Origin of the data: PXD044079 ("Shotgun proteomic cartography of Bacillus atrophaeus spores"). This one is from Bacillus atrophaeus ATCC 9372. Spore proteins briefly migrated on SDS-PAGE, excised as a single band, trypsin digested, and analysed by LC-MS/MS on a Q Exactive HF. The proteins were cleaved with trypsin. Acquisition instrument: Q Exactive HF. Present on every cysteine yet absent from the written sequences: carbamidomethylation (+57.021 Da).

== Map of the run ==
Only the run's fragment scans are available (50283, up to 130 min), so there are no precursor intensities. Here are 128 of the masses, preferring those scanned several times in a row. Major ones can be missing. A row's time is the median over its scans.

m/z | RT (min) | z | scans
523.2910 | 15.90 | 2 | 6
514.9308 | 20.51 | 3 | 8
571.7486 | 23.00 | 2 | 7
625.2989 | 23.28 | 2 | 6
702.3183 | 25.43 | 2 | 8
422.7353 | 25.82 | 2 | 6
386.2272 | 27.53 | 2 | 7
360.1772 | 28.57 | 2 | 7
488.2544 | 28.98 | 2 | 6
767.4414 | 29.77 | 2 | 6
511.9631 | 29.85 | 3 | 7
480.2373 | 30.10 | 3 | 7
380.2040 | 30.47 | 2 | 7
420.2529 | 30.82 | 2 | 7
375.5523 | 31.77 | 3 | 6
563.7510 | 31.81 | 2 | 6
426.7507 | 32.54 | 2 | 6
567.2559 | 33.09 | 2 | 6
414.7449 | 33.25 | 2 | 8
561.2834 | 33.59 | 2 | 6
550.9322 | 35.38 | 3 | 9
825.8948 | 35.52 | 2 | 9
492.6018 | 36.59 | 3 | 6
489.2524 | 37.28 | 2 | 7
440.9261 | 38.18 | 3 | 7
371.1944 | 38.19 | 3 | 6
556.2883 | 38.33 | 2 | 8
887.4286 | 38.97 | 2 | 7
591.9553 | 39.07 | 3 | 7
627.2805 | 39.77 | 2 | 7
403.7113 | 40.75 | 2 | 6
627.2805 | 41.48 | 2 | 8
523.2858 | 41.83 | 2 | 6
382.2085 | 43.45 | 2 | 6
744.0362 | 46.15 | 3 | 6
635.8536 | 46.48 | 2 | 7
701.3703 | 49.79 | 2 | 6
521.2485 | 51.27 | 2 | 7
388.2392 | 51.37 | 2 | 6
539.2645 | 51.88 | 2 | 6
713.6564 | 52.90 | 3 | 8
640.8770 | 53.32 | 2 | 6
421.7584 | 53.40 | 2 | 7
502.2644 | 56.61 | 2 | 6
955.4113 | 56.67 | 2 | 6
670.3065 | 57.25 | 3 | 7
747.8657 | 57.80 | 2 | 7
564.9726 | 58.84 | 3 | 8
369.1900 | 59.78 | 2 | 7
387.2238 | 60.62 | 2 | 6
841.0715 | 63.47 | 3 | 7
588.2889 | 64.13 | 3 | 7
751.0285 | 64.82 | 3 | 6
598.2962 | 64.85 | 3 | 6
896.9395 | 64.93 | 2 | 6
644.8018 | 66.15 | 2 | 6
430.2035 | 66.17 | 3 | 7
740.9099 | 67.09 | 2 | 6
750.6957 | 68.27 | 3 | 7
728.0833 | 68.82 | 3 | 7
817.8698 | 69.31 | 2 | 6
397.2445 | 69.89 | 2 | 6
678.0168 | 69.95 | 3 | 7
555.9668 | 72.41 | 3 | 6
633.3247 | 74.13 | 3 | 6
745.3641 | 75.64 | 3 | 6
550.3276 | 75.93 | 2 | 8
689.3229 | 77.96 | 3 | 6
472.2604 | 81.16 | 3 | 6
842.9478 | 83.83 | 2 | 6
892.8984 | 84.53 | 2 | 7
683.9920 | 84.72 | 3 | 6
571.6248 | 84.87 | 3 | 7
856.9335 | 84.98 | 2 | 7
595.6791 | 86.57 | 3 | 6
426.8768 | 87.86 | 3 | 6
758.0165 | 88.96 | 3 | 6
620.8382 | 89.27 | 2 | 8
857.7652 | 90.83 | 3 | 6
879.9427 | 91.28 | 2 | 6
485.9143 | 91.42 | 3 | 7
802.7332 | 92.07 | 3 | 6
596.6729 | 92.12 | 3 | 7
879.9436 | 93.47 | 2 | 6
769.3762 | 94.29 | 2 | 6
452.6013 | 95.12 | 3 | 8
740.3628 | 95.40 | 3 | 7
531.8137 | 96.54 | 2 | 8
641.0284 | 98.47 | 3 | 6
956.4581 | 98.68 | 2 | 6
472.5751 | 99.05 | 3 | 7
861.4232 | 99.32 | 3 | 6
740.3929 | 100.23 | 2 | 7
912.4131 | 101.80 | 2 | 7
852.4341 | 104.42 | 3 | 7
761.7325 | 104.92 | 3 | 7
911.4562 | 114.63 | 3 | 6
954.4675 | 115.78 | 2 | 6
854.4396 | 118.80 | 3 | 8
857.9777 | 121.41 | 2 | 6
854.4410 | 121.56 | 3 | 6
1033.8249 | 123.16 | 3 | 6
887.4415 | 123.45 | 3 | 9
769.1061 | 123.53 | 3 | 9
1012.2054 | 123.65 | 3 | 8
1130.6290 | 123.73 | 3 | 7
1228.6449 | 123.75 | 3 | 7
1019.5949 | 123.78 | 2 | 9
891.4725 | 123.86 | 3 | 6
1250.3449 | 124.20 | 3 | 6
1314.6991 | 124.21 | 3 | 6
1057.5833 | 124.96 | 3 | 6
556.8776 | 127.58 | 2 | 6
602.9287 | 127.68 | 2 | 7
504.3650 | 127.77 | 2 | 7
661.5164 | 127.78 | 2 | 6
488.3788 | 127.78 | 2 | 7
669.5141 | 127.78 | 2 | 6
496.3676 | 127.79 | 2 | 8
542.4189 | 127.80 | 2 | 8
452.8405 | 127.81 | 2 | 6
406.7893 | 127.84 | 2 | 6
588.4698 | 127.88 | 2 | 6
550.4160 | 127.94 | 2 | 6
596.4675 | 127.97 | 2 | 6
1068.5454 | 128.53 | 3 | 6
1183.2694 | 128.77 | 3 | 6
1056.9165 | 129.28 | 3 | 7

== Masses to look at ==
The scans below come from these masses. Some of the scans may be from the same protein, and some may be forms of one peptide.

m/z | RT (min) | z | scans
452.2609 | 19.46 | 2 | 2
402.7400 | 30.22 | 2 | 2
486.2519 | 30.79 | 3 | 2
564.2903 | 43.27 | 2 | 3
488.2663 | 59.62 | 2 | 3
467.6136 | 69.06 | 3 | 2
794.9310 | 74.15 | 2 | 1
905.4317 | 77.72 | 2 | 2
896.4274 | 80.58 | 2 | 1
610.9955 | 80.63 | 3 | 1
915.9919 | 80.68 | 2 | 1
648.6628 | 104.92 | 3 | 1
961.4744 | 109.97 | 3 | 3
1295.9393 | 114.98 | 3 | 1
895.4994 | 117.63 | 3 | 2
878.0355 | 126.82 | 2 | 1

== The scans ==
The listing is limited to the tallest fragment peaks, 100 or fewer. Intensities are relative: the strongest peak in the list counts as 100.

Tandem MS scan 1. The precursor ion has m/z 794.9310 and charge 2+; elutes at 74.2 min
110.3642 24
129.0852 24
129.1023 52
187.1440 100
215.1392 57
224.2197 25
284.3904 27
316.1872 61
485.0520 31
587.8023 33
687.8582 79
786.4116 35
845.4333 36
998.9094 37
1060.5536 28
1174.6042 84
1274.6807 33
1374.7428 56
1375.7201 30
Sequence: TITVNSKEVEEALR
Est. probability: 0.90
Ions assigned:
* 187.1440 = a2
* 215.1392 = b2
* 316.1872 = b3
* 587.8023 = y10(2+)
* 687.8582 = y12(2+)
* 786.4116 = precursor-NH3(2+)
* 845.4333 = y7
* 1060.5536 = y9
* 1174.6042 = y10
* 1374.7428 = y12

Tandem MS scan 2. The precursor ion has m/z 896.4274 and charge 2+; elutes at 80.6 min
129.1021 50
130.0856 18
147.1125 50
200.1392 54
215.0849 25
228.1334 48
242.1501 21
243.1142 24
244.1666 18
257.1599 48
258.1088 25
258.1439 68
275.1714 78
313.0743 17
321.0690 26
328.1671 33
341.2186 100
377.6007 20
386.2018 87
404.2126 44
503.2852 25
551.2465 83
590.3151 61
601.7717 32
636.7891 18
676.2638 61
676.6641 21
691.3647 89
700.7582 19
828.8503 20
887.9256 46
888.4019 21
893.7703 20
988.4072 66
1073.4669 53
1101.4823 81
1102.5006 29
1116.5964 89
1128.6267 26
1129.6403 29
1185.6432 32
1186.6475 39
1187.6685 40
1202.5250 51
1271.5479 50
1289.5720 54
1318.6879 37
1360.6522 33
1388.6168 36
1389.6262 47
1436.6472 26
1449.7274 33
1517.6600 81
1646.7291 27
Sequence: no reliable match

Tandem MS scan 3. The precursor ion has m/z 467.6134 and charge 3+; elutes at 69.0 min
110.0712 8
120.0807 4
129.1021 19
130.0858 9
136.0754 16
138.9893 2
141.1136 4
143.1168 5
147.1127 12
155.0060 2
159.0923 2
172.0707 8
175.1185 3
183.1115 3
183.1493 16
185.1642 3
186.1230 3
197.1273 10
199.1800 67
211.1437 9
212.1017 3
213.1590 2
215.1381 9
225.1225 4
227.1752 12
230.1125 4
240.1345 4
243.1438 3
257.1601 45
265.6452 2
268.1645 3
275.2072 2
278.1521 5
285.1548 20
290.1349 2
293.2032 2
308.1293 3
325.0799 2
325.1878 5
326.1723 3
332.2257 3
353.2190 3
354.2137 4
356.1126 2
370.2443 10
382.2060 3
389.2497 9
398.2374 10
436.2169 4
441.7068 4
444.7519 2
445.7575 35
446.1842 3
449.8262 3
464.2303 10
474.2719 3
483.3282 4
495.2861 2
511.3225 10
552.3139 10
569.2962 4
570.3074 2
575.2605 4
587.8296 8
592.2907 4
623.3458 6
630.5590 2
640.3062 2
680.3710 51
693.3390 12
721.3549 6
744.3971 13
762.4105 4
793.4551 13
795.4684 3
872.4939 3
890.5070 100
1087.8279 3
Sequence: IIGGGLPIGAYGGKK
Est. probability: 0.99
Ions assigned:
* 129.1021 = y1-H2O
* 130.0858 = y1-NH3
* 136.0754 = imm Y
* 147.1127 = y1
* 172.0707 = internal-GGG
* 183.1493 = internal-LP-CO
* 186.1230 = internal-GK
* 199.1800 = a2
* 211.1437 = internal-LP
* 227.1752 = b2
* 243.1438 = internal-GGK
* 268.1645 = internal-GLP
* 275.2072 = y2
* 285.1548 = internal-IGGG
* 325.1878 = internal-GGLP
* 332.2257 = y3
* 370.2443 = a5
* 389.2497 = y4
* 398.2374 = b5
* 445.7575 = y9(2+)
* 483.3282 = a6
* 511.3225 = b6
* 552.3139 = y5
* 587.8296 = y13(2+)
* 623.3458 = y6
* 680.3710 = y7
* 793.4551 = y8
* 890.5070 = y9

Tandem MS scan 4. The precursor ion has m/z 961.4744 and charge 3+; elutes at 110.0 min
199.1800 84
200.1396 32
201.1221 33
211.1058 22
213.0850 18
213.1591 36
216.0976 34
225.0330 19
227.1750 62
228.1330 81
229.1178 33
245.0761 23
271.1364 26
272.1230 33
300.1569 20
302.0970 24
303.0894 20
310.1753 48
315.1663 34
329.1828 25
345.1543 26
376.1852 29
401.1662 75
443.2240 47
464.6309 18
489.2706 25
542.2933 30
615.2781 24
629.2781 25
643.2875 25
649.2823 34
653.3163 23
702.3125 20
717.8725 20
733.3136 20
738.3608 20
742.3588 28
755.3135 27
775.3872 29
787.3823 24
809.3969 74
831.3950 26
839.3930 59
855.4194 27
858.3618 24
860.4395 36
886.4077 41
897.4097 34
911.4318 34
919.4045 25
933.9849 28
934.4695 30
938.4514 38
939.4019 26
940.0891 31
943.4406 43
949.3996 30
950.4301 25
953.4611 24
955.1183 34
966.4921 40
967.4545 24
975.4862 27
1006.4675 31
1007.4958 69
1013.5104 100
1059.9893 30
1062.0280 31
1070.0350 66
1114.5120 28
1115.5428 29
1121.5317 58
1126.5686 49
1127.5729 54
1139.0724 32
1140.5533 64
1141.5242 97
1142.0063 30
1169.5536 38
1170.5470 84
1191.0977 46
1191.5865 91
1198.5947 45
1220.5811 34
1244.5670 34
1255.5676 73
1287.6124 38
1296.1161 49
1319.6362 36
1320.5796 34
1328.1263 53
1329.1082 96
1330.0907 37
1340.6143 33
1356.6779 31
Sequence: no confident match

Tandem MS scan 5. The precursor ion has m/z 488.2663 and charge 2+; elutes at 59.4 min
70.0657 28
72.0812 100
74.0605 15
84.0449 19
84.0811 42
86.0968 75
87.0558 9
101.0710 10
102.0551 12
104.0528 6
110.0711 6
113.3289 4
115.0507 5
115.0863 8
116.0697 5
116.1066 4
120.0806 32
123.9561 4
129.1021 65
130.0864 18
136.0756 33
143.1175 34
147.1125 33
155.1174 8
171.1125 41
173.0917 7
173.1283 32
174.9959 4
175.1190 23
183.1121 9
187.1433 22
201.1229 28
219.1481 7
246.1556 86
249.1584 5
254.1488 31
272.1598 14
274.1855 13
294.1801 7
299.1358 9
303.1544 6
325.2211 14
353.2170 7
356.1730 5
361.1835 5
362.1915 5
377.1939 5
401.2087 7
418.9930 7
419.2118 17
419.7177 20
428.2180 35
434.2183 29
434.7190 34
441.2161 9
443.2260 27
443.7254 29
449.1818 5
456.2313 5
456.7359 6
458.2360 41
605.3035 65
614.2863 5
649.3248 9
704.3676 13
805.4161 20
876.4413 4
Sequence: VATVFPDAR
Est. probability: 0.99
Ions assigned:
* 70.0657 = imm P
* 72.0812 = imm V
* 74.0605 = imm T
* 120.0806 = imm F
* 143.1175 = a2
* 171.1125 = b2
* 173.0917 = internal-AT
* 173.1283 = internal-TV-CO
* 175.1190 = y1
* 183.1121 = internal-TV-H2O
* 201.1229 = internal-TV
* 246.1556 = y2
* 254.1488 = b3-H2O
* 272.1598 = b3
* 303.1544 = y5(2+)
* 353.2170 = b4-H2O
* 361.1835 = y3
* 458.2360 = y4
* 605.3035 = y5
* 704.3676 = y6
* 805.4161 = y7

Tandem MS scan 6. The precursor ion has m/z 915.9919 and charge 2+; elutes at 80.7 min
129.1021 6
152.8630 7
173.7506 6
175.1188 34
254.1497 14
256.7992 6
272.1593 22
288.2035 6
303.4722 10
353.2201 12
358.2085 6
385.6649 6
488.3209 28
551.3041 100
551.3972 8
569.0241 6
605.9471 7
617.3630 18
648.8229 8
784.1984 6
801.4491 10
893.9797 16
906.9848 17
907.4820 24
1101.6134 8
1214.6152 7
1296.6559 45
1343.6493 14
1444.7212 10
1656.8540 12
Relative to scan 5, this peptide measures about 855.45 Da heavier. Shared peaks include scan 5's b3 and y1. Moved by the same mass: that scan's y2 to 1101.6134 (y9 here).
Sequence: VATVFPDARQEEISIR
Est. probability: 0.90
Ions assigned:
* 175.1188 = y1
* 254.1497 = b3-H2O
* 272.1593 = b3
* 288.2035 = y2
* 353.2201 = b4-H2O
* 358.2085 = y3-NH3
* 488.3209 = y4
* 551.3041 = y9(2+)
* 617.3630 = y5
* 648.8229 = y11-NH3(2+)
* 906.9848 = precursor-H2O(2+)
* 907.4820 = precursor-NH3(2+)
* 1101.6134 = y9
* 1214.6152 = b11
* 1296.6559 = y11-NH3
* 1343.6493 = b12
* 1656.8540 = b15

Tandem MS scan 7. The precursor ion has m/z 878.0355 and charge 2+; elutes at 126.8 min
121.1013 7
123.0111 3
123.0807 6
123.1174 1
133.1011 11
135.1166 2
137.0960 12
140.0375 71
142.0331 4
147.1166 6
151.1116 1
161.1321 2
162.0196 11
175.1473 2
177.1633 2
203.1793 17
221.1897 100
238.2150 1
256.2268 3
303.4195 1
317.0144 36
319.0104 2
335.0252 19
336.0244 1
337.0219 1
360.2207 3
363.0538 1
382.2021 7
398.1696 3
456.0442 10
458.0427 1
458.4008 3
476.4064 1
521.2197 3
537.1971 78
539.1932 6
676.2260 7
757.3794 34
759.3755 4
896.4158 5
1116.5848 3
Sequence: no confident match

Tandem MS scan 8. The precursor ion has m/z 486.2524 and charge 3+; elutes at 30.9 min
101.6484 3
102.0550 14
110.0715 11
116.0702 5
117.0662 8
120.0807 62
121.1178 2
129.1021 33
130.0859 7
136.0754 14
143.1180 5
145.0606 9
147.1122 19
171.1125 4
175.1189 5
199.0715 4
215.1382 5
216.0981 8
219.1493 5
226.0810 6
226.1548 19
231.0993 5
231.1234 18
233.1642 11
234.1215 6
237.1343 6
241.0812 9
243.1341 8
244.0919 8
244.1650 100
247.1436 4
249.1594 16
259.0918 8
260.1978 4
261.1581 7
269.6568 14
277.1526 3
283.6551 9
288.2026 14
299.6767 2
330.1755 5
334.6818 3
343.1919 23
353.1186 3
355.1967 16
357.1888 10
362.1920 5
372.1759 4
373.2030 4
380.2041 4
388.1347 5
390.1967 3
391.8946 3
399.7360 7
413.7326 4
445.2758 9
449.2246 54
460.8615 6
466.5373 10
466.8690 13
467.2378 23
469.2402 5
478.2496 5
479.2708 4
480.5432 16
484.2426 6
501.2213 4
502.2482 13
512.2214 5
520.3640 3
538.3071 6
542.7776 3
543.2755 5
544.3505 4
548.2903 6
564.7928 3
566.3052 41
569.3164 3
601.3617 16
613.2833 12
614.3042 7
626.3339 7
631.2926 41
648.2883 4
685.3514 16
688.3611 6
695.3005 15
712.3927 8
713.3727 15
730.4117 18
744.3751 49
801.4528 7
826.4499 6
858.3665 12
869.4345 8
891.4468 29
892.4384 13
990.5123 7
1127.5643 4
Sequence: SGGKHVFLEEEPK
Est. probability: 0.99
Ions assigned:
* 102.0550 = imm E
* 110.0715 = imm H
* 117.0662 = a2
* 120.0807 = imm F
* 129.1021 = y1-H2O
* 130.0859 = y1-NH3
* 145.0606 = b2
* 147.1122 = y1
* 215.1382 = internal-LE-CO
* 219.1493 = internal-VF-CO
* 226.1548 = y2-H2O
* 231.0993 = internal-EE-CO
* 233.1642 = internal-FL-CO
* 234.1215 = b5(2+)
* 237.1343 = internal-HV
* 241.0812 = internal-EE-H2O
* 243.1341 = internal-LE
* 244.1650 = y2
* 247.1436 = internal-VF
* 259.0918 = internal-EE
* 261.1581 = internal-FL
* 283.6551 = b6(2+)
* 330.1755 = b4
* 355.1967 = y3-H2O
* 357.1888 = b7(2+)
* 372.1759 = internal-LEE
* 373.2030 = y3
* 380.2041 = internal-GGKH
* 388.1347 = internal-EEE
* 413.7326 = b8(2+)
* 449.2246 = b5-H2O
* 467.2378 = b5
* 469.2402 = b9-H2O(2+)
* 478.2496 = b9(2+)
* 484.2426 = y4-H2O
* 501.2213 = internal-LEEE
* 502.2482 = y4
* 538.3071 = a6
* 542.7776 = b10(2+)
* 548.2903 = b6-H2O
* 566.3052 = b6
* 613.2833 = y5-H2O
* 631.2926 = y5
* 685.3514 = y12(2+)
* 713.3727 = b7
* 744.3751 = y6
* 826.4499 = b8
* 891.4468 = y7
* 990.5123 = y8
* 1127.5643 = y9

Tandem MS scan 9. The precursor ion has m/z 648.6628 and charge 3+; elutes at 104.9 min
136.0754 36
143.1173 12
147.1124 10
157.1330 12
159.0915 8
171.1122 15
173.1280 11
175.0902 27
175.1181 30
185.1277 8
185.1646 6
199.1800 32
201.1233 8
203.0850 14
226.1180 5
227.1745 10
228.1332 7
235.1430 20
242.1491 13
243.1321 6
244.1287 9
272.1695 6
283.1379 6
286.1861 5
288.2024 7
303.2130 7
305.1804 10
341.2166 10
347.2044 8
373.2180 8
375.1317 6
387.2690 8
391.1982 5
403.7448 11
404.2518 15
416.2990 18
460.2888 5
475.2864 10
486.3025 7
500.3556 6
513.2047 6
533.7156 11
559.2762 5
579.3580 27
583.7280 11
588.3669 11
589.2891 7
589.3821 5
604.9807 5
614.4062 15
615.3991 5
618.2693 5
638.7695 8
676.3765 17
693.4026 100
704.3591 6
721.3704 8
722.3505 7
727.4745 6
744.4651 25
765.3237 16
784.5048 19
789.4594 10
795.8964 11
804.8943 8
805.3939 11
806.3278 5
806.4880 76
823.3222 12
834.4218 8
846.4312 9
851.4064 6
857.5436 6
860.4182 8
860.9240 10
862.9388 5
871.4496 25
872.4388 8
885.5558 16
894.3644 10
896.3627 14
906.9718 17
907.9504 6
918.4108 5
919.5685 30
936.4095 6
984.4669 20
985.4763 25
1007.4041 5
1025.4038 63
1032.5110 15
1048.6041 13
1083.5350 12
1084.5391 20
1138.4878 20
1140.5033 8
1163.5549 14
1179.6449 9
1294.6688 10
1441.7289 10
Sequence: MAGDKFDMEILNYIKR
Est. probability: 0.99
Ions assigned:
* 136.0754 = imm Y
* 175.0902 = a2
* 175.1181 = y1
* 199.1800 = internal-IL-CO
* 203.0850 = b2
* 227.1745 = internal-IL
* 228.1332 = internal-LN
* 243.1321 = internal-EI
* 244.1287 = internal-DK
* 286.1861 = y2-NH3
* 303.2130 = y2
* 341.2166 = internal-ILN
* 347.2044 = y5(2+)
* 375.1317 = b4
* 391.1982 = internal-DKF
* 403.7448 = y6(2+)
* 416.2990 = y3
* 460.2888 = y7(2+)
* 513.2047 = b9(2+)
* 579.3580 = y4
* 604.9807 = y15(3+)
* 676.3765 = y5-NH3
* 693.4026 = y5
* 721.3704 = y11(2+)
* 765.3237 = b7
* 789.4594 = y6-NH3
* 806.4880 = y6
* 834.4218 = y13-NH3(2+)
* 862.9388 = y14-NH3(2+)
* 871.4496 = y14(2+)
* 896.3627 = b8
* 906.9718 = y15(2+)
* 919.5685 = y7
* 1007.4041 = b9-H2O
* 1025.4038 = b9
* 1048.6041 = y8
* 1138.4878 = b10
* 1179.6449 = y9
* 1294.6688 = y10
* 1441.7289 = y11
Apparently also in the isolation window: YVASHPSIEVLGVIAVASK (3+, m/z 647.37): y1 147.1124, y3 305.1804, y4 404.2518, y5 475.2864, y6 588.3669, y9 857.5436

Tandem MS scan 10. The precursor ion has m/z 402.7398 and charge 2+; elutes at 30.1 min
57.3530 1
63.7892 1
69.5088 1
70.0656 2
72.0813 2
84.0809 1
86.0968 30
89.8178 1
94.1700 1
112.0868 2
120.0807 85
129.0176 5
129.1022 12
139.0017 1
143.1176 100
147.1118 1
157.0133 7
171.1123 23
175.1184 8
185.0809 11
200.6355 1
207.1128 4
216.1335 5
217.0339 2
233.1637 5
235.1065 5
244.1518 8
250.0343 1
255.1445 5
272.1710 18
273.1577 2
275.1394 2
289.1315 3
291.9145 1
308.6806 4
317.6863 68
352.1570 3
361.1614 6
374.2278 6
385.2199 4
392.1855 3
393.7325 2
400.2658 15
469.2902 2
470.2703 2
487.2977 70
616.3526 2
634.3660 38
Sequence: GLFSKPR
Est. probability: 0.99
Ions assigned:
* 70.0656 = imm P
* 84.0809 = imm K-NH3
* 86.0968 = imm L/I
* 112.0868 = imm R-NH3
* 120.0807 = imm F
* 143.1176 = a2
* 171.1123 = b2
* 175.1184 = y1
* 207.1128 = internal-FS-CO
* 216.1335 = internal-SK
* 235.1065 = internal-FS
* 244.1518 = y4(2+)
* 255.1445 = y2-NH3
* 272.1710 = y2
* 308.6806 = y5-H2O(2+)
* 317.6863 = y5(2+)
* 374.2278 = y6(2+)
* 393.7325 = precursor-H2O(2+)
* 400.2658 = y3
* 469.2902 = y4-H2O
* 470.2703 = y4-NH3
* 487.2977 = y4
* 616.3526 = y5-H2O
* 634.3660 = y5

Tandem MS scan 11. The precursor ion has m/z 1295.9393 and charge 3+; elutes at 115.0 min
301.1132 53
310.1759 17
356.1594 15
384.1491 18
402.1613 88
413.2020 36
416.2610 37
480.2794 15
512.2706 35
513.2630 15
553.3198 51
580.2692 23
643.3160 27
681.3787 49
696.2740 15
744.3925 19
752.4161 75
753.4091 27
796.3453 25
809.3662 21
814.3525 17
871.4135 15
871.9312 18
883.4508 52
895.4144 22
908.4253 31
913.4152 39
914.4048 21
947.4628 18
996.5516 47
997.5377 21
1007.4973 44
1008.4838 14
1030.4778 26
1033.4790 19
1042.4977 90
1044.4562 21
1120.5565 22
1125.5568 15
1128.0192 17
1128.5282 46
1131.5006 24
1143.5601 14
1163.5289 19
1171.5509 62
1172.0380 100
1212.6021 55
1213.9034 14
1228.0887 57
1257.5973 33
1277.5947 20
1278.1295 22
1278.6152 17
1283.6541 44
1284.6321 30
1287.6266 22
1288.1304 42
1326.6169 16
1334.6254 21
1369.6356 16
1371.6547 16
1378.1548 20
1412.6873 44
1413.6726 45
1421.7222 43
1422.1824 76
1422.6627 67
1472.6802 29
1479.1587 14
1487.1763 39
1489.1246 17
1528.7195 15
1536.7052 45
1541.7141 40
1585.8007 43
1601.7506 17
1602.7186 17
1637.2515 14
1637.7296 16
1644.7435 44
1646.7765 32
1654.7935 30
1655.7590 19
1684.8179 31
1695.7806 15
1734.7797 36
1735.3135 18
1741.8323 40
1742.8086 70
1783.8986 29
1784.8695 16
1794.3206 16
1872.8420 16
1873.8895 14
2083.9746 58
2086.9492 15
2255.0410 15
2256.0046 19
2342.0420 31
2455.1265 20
Sequence: DGQTPVSEVMSSNVISGNPNMSLEEASELMAQHQIR
Est. probability: 0.99
Ions assigned:
* 301.1132 = b3
* 384.1491 = b4-H2O
* 402.1613 = b4
* 413.2020 = internal-PVSE
* 416.2610 = y3
* 512.2706 = internal-PVSEV
* 553.3198 = y4
* 580.2692 = b6-H2O
* 681.3787 = y5
* 752.4161 = y6
* 796.3453 = b8-H2O
* 814.3525 = b8
* 871.4135 = y15(2+)
* 883.4508 = y7
* 895.4144 = b9-H2O
* 913.4152 = b9
* 996.5516 = y8
* 1033.4790 = y18-H2O(2+)
* 1042.4977 = y18(2+)
* 1044.4562 = b10
* 1125.5568 = y9
* 1128.0192 = y20(2+)
* 1131.5006 = b11
* 1171.5509 = y21(2+)
* 1212.6021 = y10
* 1228.0887 = y22(2+)
* 1257.5973 = y35(3+)
* 1277.5947 = y23(2+)
* 1283.6541 = y11
* 1334.6254 = y24(2+)
* 1369.6356 = y25-NH3(2+)
* 1378.1548 = y25(2+)
* 1412.6873 = y12
* 1487.1763 = y27(2+)
* 1536.7052 = y28(2+)
* 1541.7141 = y13
* 1644.7435 = y30(2+)
* 1654.7935 = y14
* 1741.8323 = y15
* 1742.8086 = y32(2+)
* 1784.8695 = y33-NH3(2+)
* 2083.9746 = y18
* 2255.0410 = y20
* 2342.0420 = y21
* 2455.1265 = y22

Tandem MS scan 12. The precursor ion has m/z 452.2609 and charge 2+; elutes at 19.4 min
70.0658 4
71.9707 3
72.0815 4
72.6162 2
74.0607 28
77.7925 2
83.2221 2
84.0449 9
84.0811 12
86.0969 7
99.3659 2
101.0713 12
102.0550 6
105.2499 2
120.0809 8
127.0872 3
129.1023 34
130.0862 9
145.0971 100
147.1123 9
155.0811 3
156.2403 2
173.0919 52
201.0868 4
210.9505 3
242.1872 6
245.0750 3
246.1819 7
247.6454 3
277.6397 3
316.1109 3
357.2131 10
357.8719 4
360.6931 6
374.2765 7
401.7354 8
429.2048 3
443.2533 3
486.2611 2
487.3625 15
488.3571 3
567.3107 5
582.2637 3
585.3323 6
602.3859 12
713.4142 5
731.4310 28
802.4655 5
Sequence: TAEDIKVK
Est. probability: 0.99
Ions assigned:
* 72.0815 = imm V
* 74.0607 = a1
* 84.0449 = imm E-H2O
* 84.0811 = imm K-NH3
* 86.0969 = imm L/I
* 102.0550 = imm E
* 129.1023 = y1-H2O
* 130.0862 = y1-NH3
* 145.0971 = a2
* 147.1123 = y1
* 155.0811 = b2-H2O
* 173.0919 = b2
* 201.0868 = internal-AE
* 242.1872 = internal-IK
* 245.0750 = internal-ED
* 246.1819 = y2
* 316.1109 = internal-AED
* 357.2131 = y6-H2O(2+)
* 374.2765 = y3
* 401.7354 = y7(2+)
* 443.2533 = precursor-H2O(2+)
* 487.3625 = y4
* 602.3859 = y5
* 713.4142 = y6-H2O
* 731.4310 = y6
* 802.4655 = y7

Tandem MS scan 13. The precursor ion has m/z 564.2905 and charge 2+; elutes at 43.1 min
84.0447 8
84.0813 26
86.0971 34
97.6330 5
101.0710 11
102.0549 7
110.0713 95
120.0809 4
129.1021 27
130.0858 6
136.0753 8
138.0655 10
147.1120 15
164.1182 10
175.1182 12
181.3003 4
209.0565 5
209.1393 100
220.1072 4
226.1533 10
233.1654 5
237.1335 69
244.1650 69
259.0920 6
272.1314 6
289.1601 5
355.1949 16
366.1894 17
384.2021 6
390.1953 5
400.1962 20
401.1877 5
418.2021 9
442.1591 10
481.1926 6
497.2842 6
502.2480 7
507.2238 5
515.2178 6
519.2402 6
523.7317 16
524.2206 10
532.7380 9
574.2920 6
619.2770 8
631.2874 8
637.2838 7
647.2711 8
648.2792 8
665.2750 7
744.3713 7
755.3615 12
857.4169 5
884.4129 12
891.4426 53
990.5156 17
Relative to scan 8, this peptide measures about 329.17 Da lighter. Recurring here: that scan's y1, y2, y4, y5, y6, y7 and y8. Moved by the same mass: that scan's b6 to 237.1335 (b2 here), b7 to 384.2021 (b3 here), b8 to 497.2842 (b4 here).
Sequence: HVFLEEEPK
Est. probability: 0.99
Ions assigned:
* 84.0447 = imm E-H2O
* 84.0813 = imm K-NH3
* 86.0971 = imm L/I
* 102.0549 = imm E
* 110.0713 = imm H
* 120.0809 = imm F
* 129.1021 = y1-H2O
* 130.0858 = y1-NH3
* 147.1120 = y1
* 209.1393 = a2
* 226.1533 = y2-H2O
* 237.1335 = b2
* 244.1650 = y2
* 259.0920 = internal-EE
* 355.1949 = y3-H2O
* 366.1894 = b3-H2O
* 384.2021 = b3
* 497.2842 = b4
* 502.2480 = y4
* 519.2402 = internal-FLEE
* 631.2874 = y5
* 744.3713 = y6
* 755.3615 = b6
* 884.4129 = b7
* 891.4426 = y7
* 990.5156 = y8

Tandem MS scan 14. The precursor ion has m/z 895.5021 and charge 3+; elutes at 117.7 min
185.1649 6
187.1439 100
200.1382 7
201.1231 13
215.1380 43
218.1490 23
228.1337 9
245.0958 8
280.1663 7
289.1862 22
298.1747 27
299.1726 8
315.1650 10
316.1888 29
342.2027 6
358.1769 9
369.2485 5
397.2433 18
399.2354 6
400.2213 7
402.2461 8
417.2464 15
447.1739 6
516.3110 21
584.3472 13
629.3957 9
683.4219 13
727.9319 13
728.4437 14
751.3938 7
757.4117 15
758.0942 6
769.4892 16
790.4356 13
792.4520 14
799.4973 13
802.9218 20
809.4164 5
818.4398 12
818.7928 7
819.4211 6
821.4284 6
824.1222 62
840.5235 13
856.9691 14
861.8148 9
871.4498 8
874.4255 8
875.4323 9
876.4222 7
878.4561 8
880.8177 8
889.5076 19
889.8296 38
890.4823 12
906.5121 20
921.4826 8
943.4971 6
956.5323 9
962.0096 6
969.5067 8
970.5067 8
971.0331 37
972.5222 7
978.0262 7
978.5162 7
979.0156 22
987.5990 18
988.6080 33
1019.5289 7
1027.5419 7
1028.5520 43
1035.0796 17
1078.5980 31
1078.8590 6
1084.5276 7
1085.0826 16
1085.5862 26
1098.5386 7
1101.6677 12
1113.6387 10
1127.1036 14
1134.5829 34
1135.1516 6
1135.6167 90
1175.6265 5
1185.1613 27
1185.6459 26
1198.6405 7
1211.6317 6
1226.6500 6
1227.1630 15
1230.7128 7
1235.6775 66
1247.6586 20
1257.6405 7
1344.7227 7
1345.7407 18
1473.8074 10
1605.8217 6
Against scan 1, the neutral mass is about 1095.64 Da heavier. Shared peaks include that scan's b2 and b3. Moved by the same mass, divided by the ion's charge: that scan's y10(2+) to 1135.6167 (y21(2+) here), y12(2+) to 1235.6775 (y23(2+) here).
Sequence: TITVNSKEVEEALRESVAVIVQAAK
Est. probability: 0.99
Ions assigned:
* 187.1439 = a2
* 200.1382 = y2-H2O
* 201.1231 = y2-NH3
* 215.1380 = b2
* 218.1490 = y2
* 228.1337 = internal-VQ
* 289.1862 = y3
* 298.1747 = b3-H2O
* 299.1726 = internal-VQA
* 315.1650 = internal-TVN
* 316.1888 = b3
* 397.2433 = b4-H2O
* 399.2354 = y4-H2O
* 400.2213 = y4-NH3
* 417.2464 = y4
* 516.3110 = y5
* 629.3957 = y6
* 683.4219 = y13-H2O(2+)
* 727.9319 = y14(2+)
* 790.4356 = y22(3+)
* 792.4520 = y15(2+)
* 799.4973 = y8
* 824.1222 = y23(3+)
* 856.9691 = y16(2+)
* 861.8148 = y24(3+)
* 889.5076 = precursor-H2O(3+)
* 889.8296 = precursor-NH3(3+)
* 906.5121 = y17(2+)
* 943.4971 = b17(2+)
* 970.5067 = b18-NH3(2+)
* 971.0331 = y18(2+)
* 972.5222 = b9
* 979.0156 = b18(2+)
* 1019.5289 = b19-H2O(2+)
* 1028.5520 = b19(2+)
* 1035.0796 = y19(2+)
* 1078.5980 = y20(2+)
* 1085.0826 = b20(2+)
* 1085.5862 = b20(2+) 13C
* 1127.1036 = y21-NH3(2+)
* 1135.6167 = y21(2+)
* 1185.1613 = y22(2+)
* 1198.6405 = b22(2+)
* 1226.6500 = y23-H2O(2+)
* 1227.1630 = y23-NH3(2+)
* 1235.6775 = y23(2+)

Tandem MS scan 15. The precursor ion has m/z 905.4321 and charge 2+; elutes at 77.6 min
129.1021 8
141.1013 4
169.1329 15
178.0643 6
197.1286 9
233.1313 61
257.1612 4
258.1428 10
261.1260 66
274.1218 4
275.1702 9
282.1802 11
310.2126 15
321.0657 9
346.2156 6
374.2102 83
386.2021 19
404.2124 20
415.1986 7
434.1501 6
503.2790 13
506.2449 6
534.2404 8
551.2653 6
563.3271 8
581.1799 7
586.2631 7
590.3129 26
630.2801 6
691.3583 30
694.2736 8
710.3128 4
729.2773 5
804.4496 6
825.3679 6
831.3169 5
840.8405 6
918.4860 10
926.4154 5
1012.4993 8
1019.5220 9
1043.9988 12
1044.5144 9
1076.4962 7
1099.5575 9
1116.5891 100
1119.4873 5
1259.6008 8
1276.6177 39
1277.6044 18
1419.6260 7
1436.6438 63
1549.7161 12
Sequence: M(+15.99)LICCPTNITSVEQK
Est. probability: 0.99
Ions assigned:
* 129.1021 = y1-H2O
* 197.1286 = b2-CH4SO
* 233.1313 = a2
* 257.1612 = y2-H2O
* 258.1428 = y2-NH3
* 261.1260 = b2
* 274.1218 = internal-IC
* 275.1702 = y2
* 310.2126 = b3-CH4SO
* 321.0657 = internal-CC
* 346.2156 = a3
* 374.2102 = b3
* 386.2021 = y3-H2O
* 404.2124 = y3
* 434.1501 = internal-ICC
* 503.2790 = y4
* 506.2449 = a4
* 534.2404 = b4
* 590.3129 = y5
* 691.3583 = y6
* 694.2736 = b5
* 710.3128 = y12-NH3(2+)
* 804.4496 = y7
* 918.4860 = y8
* 1019.5220 = y9
* 1099.5575 = y10-NH3
* 1116.5891 = y10
* 1119.4873 = b9
* 1259.6008 = y11-NH3
* 1276.6177 = y11
* 1419.6260 = y12-NH3
* 1436.6438 = y12
* 1549.7161 = y13

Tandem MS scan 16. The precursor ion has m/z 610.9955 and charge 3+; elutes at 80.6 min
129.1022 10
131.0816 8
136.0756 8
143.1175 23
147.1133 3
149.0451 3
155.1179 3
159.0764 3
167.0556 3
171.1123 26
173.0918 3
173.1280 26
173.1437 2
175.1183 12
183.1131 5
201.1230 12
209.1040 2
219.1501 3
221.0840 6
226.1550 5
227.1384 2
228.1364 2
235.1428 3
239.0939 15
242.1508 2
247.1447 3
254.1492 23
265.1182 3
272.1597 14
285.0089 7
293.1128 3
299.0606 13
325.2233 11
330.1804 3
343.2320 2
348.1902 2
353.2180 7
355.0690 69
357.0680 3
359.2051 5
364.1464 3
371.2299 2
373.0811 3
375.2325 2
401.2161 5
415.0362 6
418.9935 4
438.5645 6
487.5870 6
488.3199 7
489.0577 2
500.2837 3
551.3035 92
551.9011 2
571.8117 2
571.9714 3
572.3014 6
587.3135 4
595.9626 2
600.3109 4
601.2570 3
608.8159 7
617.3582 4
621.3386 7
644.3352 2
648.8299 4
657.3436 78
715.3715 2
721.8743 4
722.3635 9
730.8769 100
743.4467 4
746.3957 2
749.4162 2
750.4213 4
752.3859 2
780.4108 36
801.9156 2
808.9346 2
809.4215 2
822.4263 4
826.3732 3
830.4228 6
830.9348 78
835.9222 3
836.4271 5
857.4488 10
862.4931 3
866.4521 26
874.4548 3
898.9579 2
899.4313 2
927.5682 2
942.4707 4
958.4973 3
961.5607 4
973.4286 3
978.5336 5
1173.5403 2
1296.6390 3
Same neutral mass as scan 6, in a different charge state and at about the same time. Recurring here: scan 6's b3, y1, y4, y5 and y9(2+).
Sequence: VATVFPDARQEEISIR
Est. probability: 0.99
Ions assigned:
* 143.1175 = a2
* 171.1123 = b2
* 173.0918 = internal-AT
* 173.1280 = internal-TV-CO
* 175.1183 = y1
* 183.1131 = internal-TV-H2O
* 201.1230 = internal-TV
* 219.1501 = internal-VF-CO
* 247.1447 = internal-VF
* 254.1492 = b3-H2O
* 272.1597 = b3
* 330.1804 = internal-TVF-H2O
* 343.2320 = a4
* 348.1902 = internal-TVF
* 353.2180 = b4-H2O
* 371.2299 = b4
* 375.2325 = y3
* 488.3199 = y4
* 500.2837 = b5-H2O
* 551.3035 = y9(2+)
* 608.8159 = y10(2+)
* 617.3582 = y5
* 648.8299 = y11-NH3(2+)
* 657.3436 = y11(2+)
* 721.8743 = y12-H2O(2+)
* 722.3635 = y12-NH3(2+)
* 730.8769 = y12(2+)
* 746.3957 = y6
* 780.4108 = y13(2+)
* 822.4263 = y14-NH3(2+)
* 830.9348 = y14(2+)
* 866.4521 = y15(2+)
* 874.4548 = y7
* 1296.6390 = y11-NH3

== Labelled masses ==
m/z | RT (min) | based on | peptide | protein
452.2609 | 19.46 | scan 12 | TAEDIKVK | mreB
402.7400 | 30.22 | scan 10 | GLFSKPR | mreB
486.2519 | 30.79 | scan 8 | SGGKHVFLEEEPK | mreB
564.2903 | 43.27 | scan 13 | HVFLEEEPK | mreB
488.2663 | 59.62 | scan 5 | VATVFPDAR | mreB
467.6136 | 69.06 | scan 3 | IIGGGLPIGAYGGKK | hemL
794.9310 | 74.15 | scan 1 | TITVNSKEVEEALR | mreB
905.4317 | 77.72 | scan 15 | M(+15.99)LICCPTNITSVEQK | mreB
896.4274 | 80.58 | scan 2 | not assigned | -
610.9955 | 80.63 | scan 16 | VATVFPDARQEEISIR | mreB
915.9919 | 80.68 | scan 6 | VATVFPDARQEEISIR | mreB
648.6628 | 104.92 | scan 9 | MAGDKFDMEILNYIKR | mreB
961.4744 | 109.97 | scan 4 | not assigned | -
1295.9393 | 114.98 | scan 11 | DGQTPVSEVMSSNVISGNPNMSLEEASELMAQHQIR | Oxidoreductase (A0ABN3Z949)
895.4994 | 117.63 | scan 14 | TITVNSKEVEEALRESVAVIVQAAK | mreB
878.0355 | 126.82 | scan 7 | not assigned | -

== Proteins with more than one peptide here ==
- Scans 1, 5, 6, 8, 9, 10, 12, 13, 14, 15 and 16: 10 peptides of Cell shape-determining protein MreB (mreB, A0ABN3ZDS0). These scans cover residues 91-112, 121-133, 177-192, 202-225 and 236-260 of its 333 residues.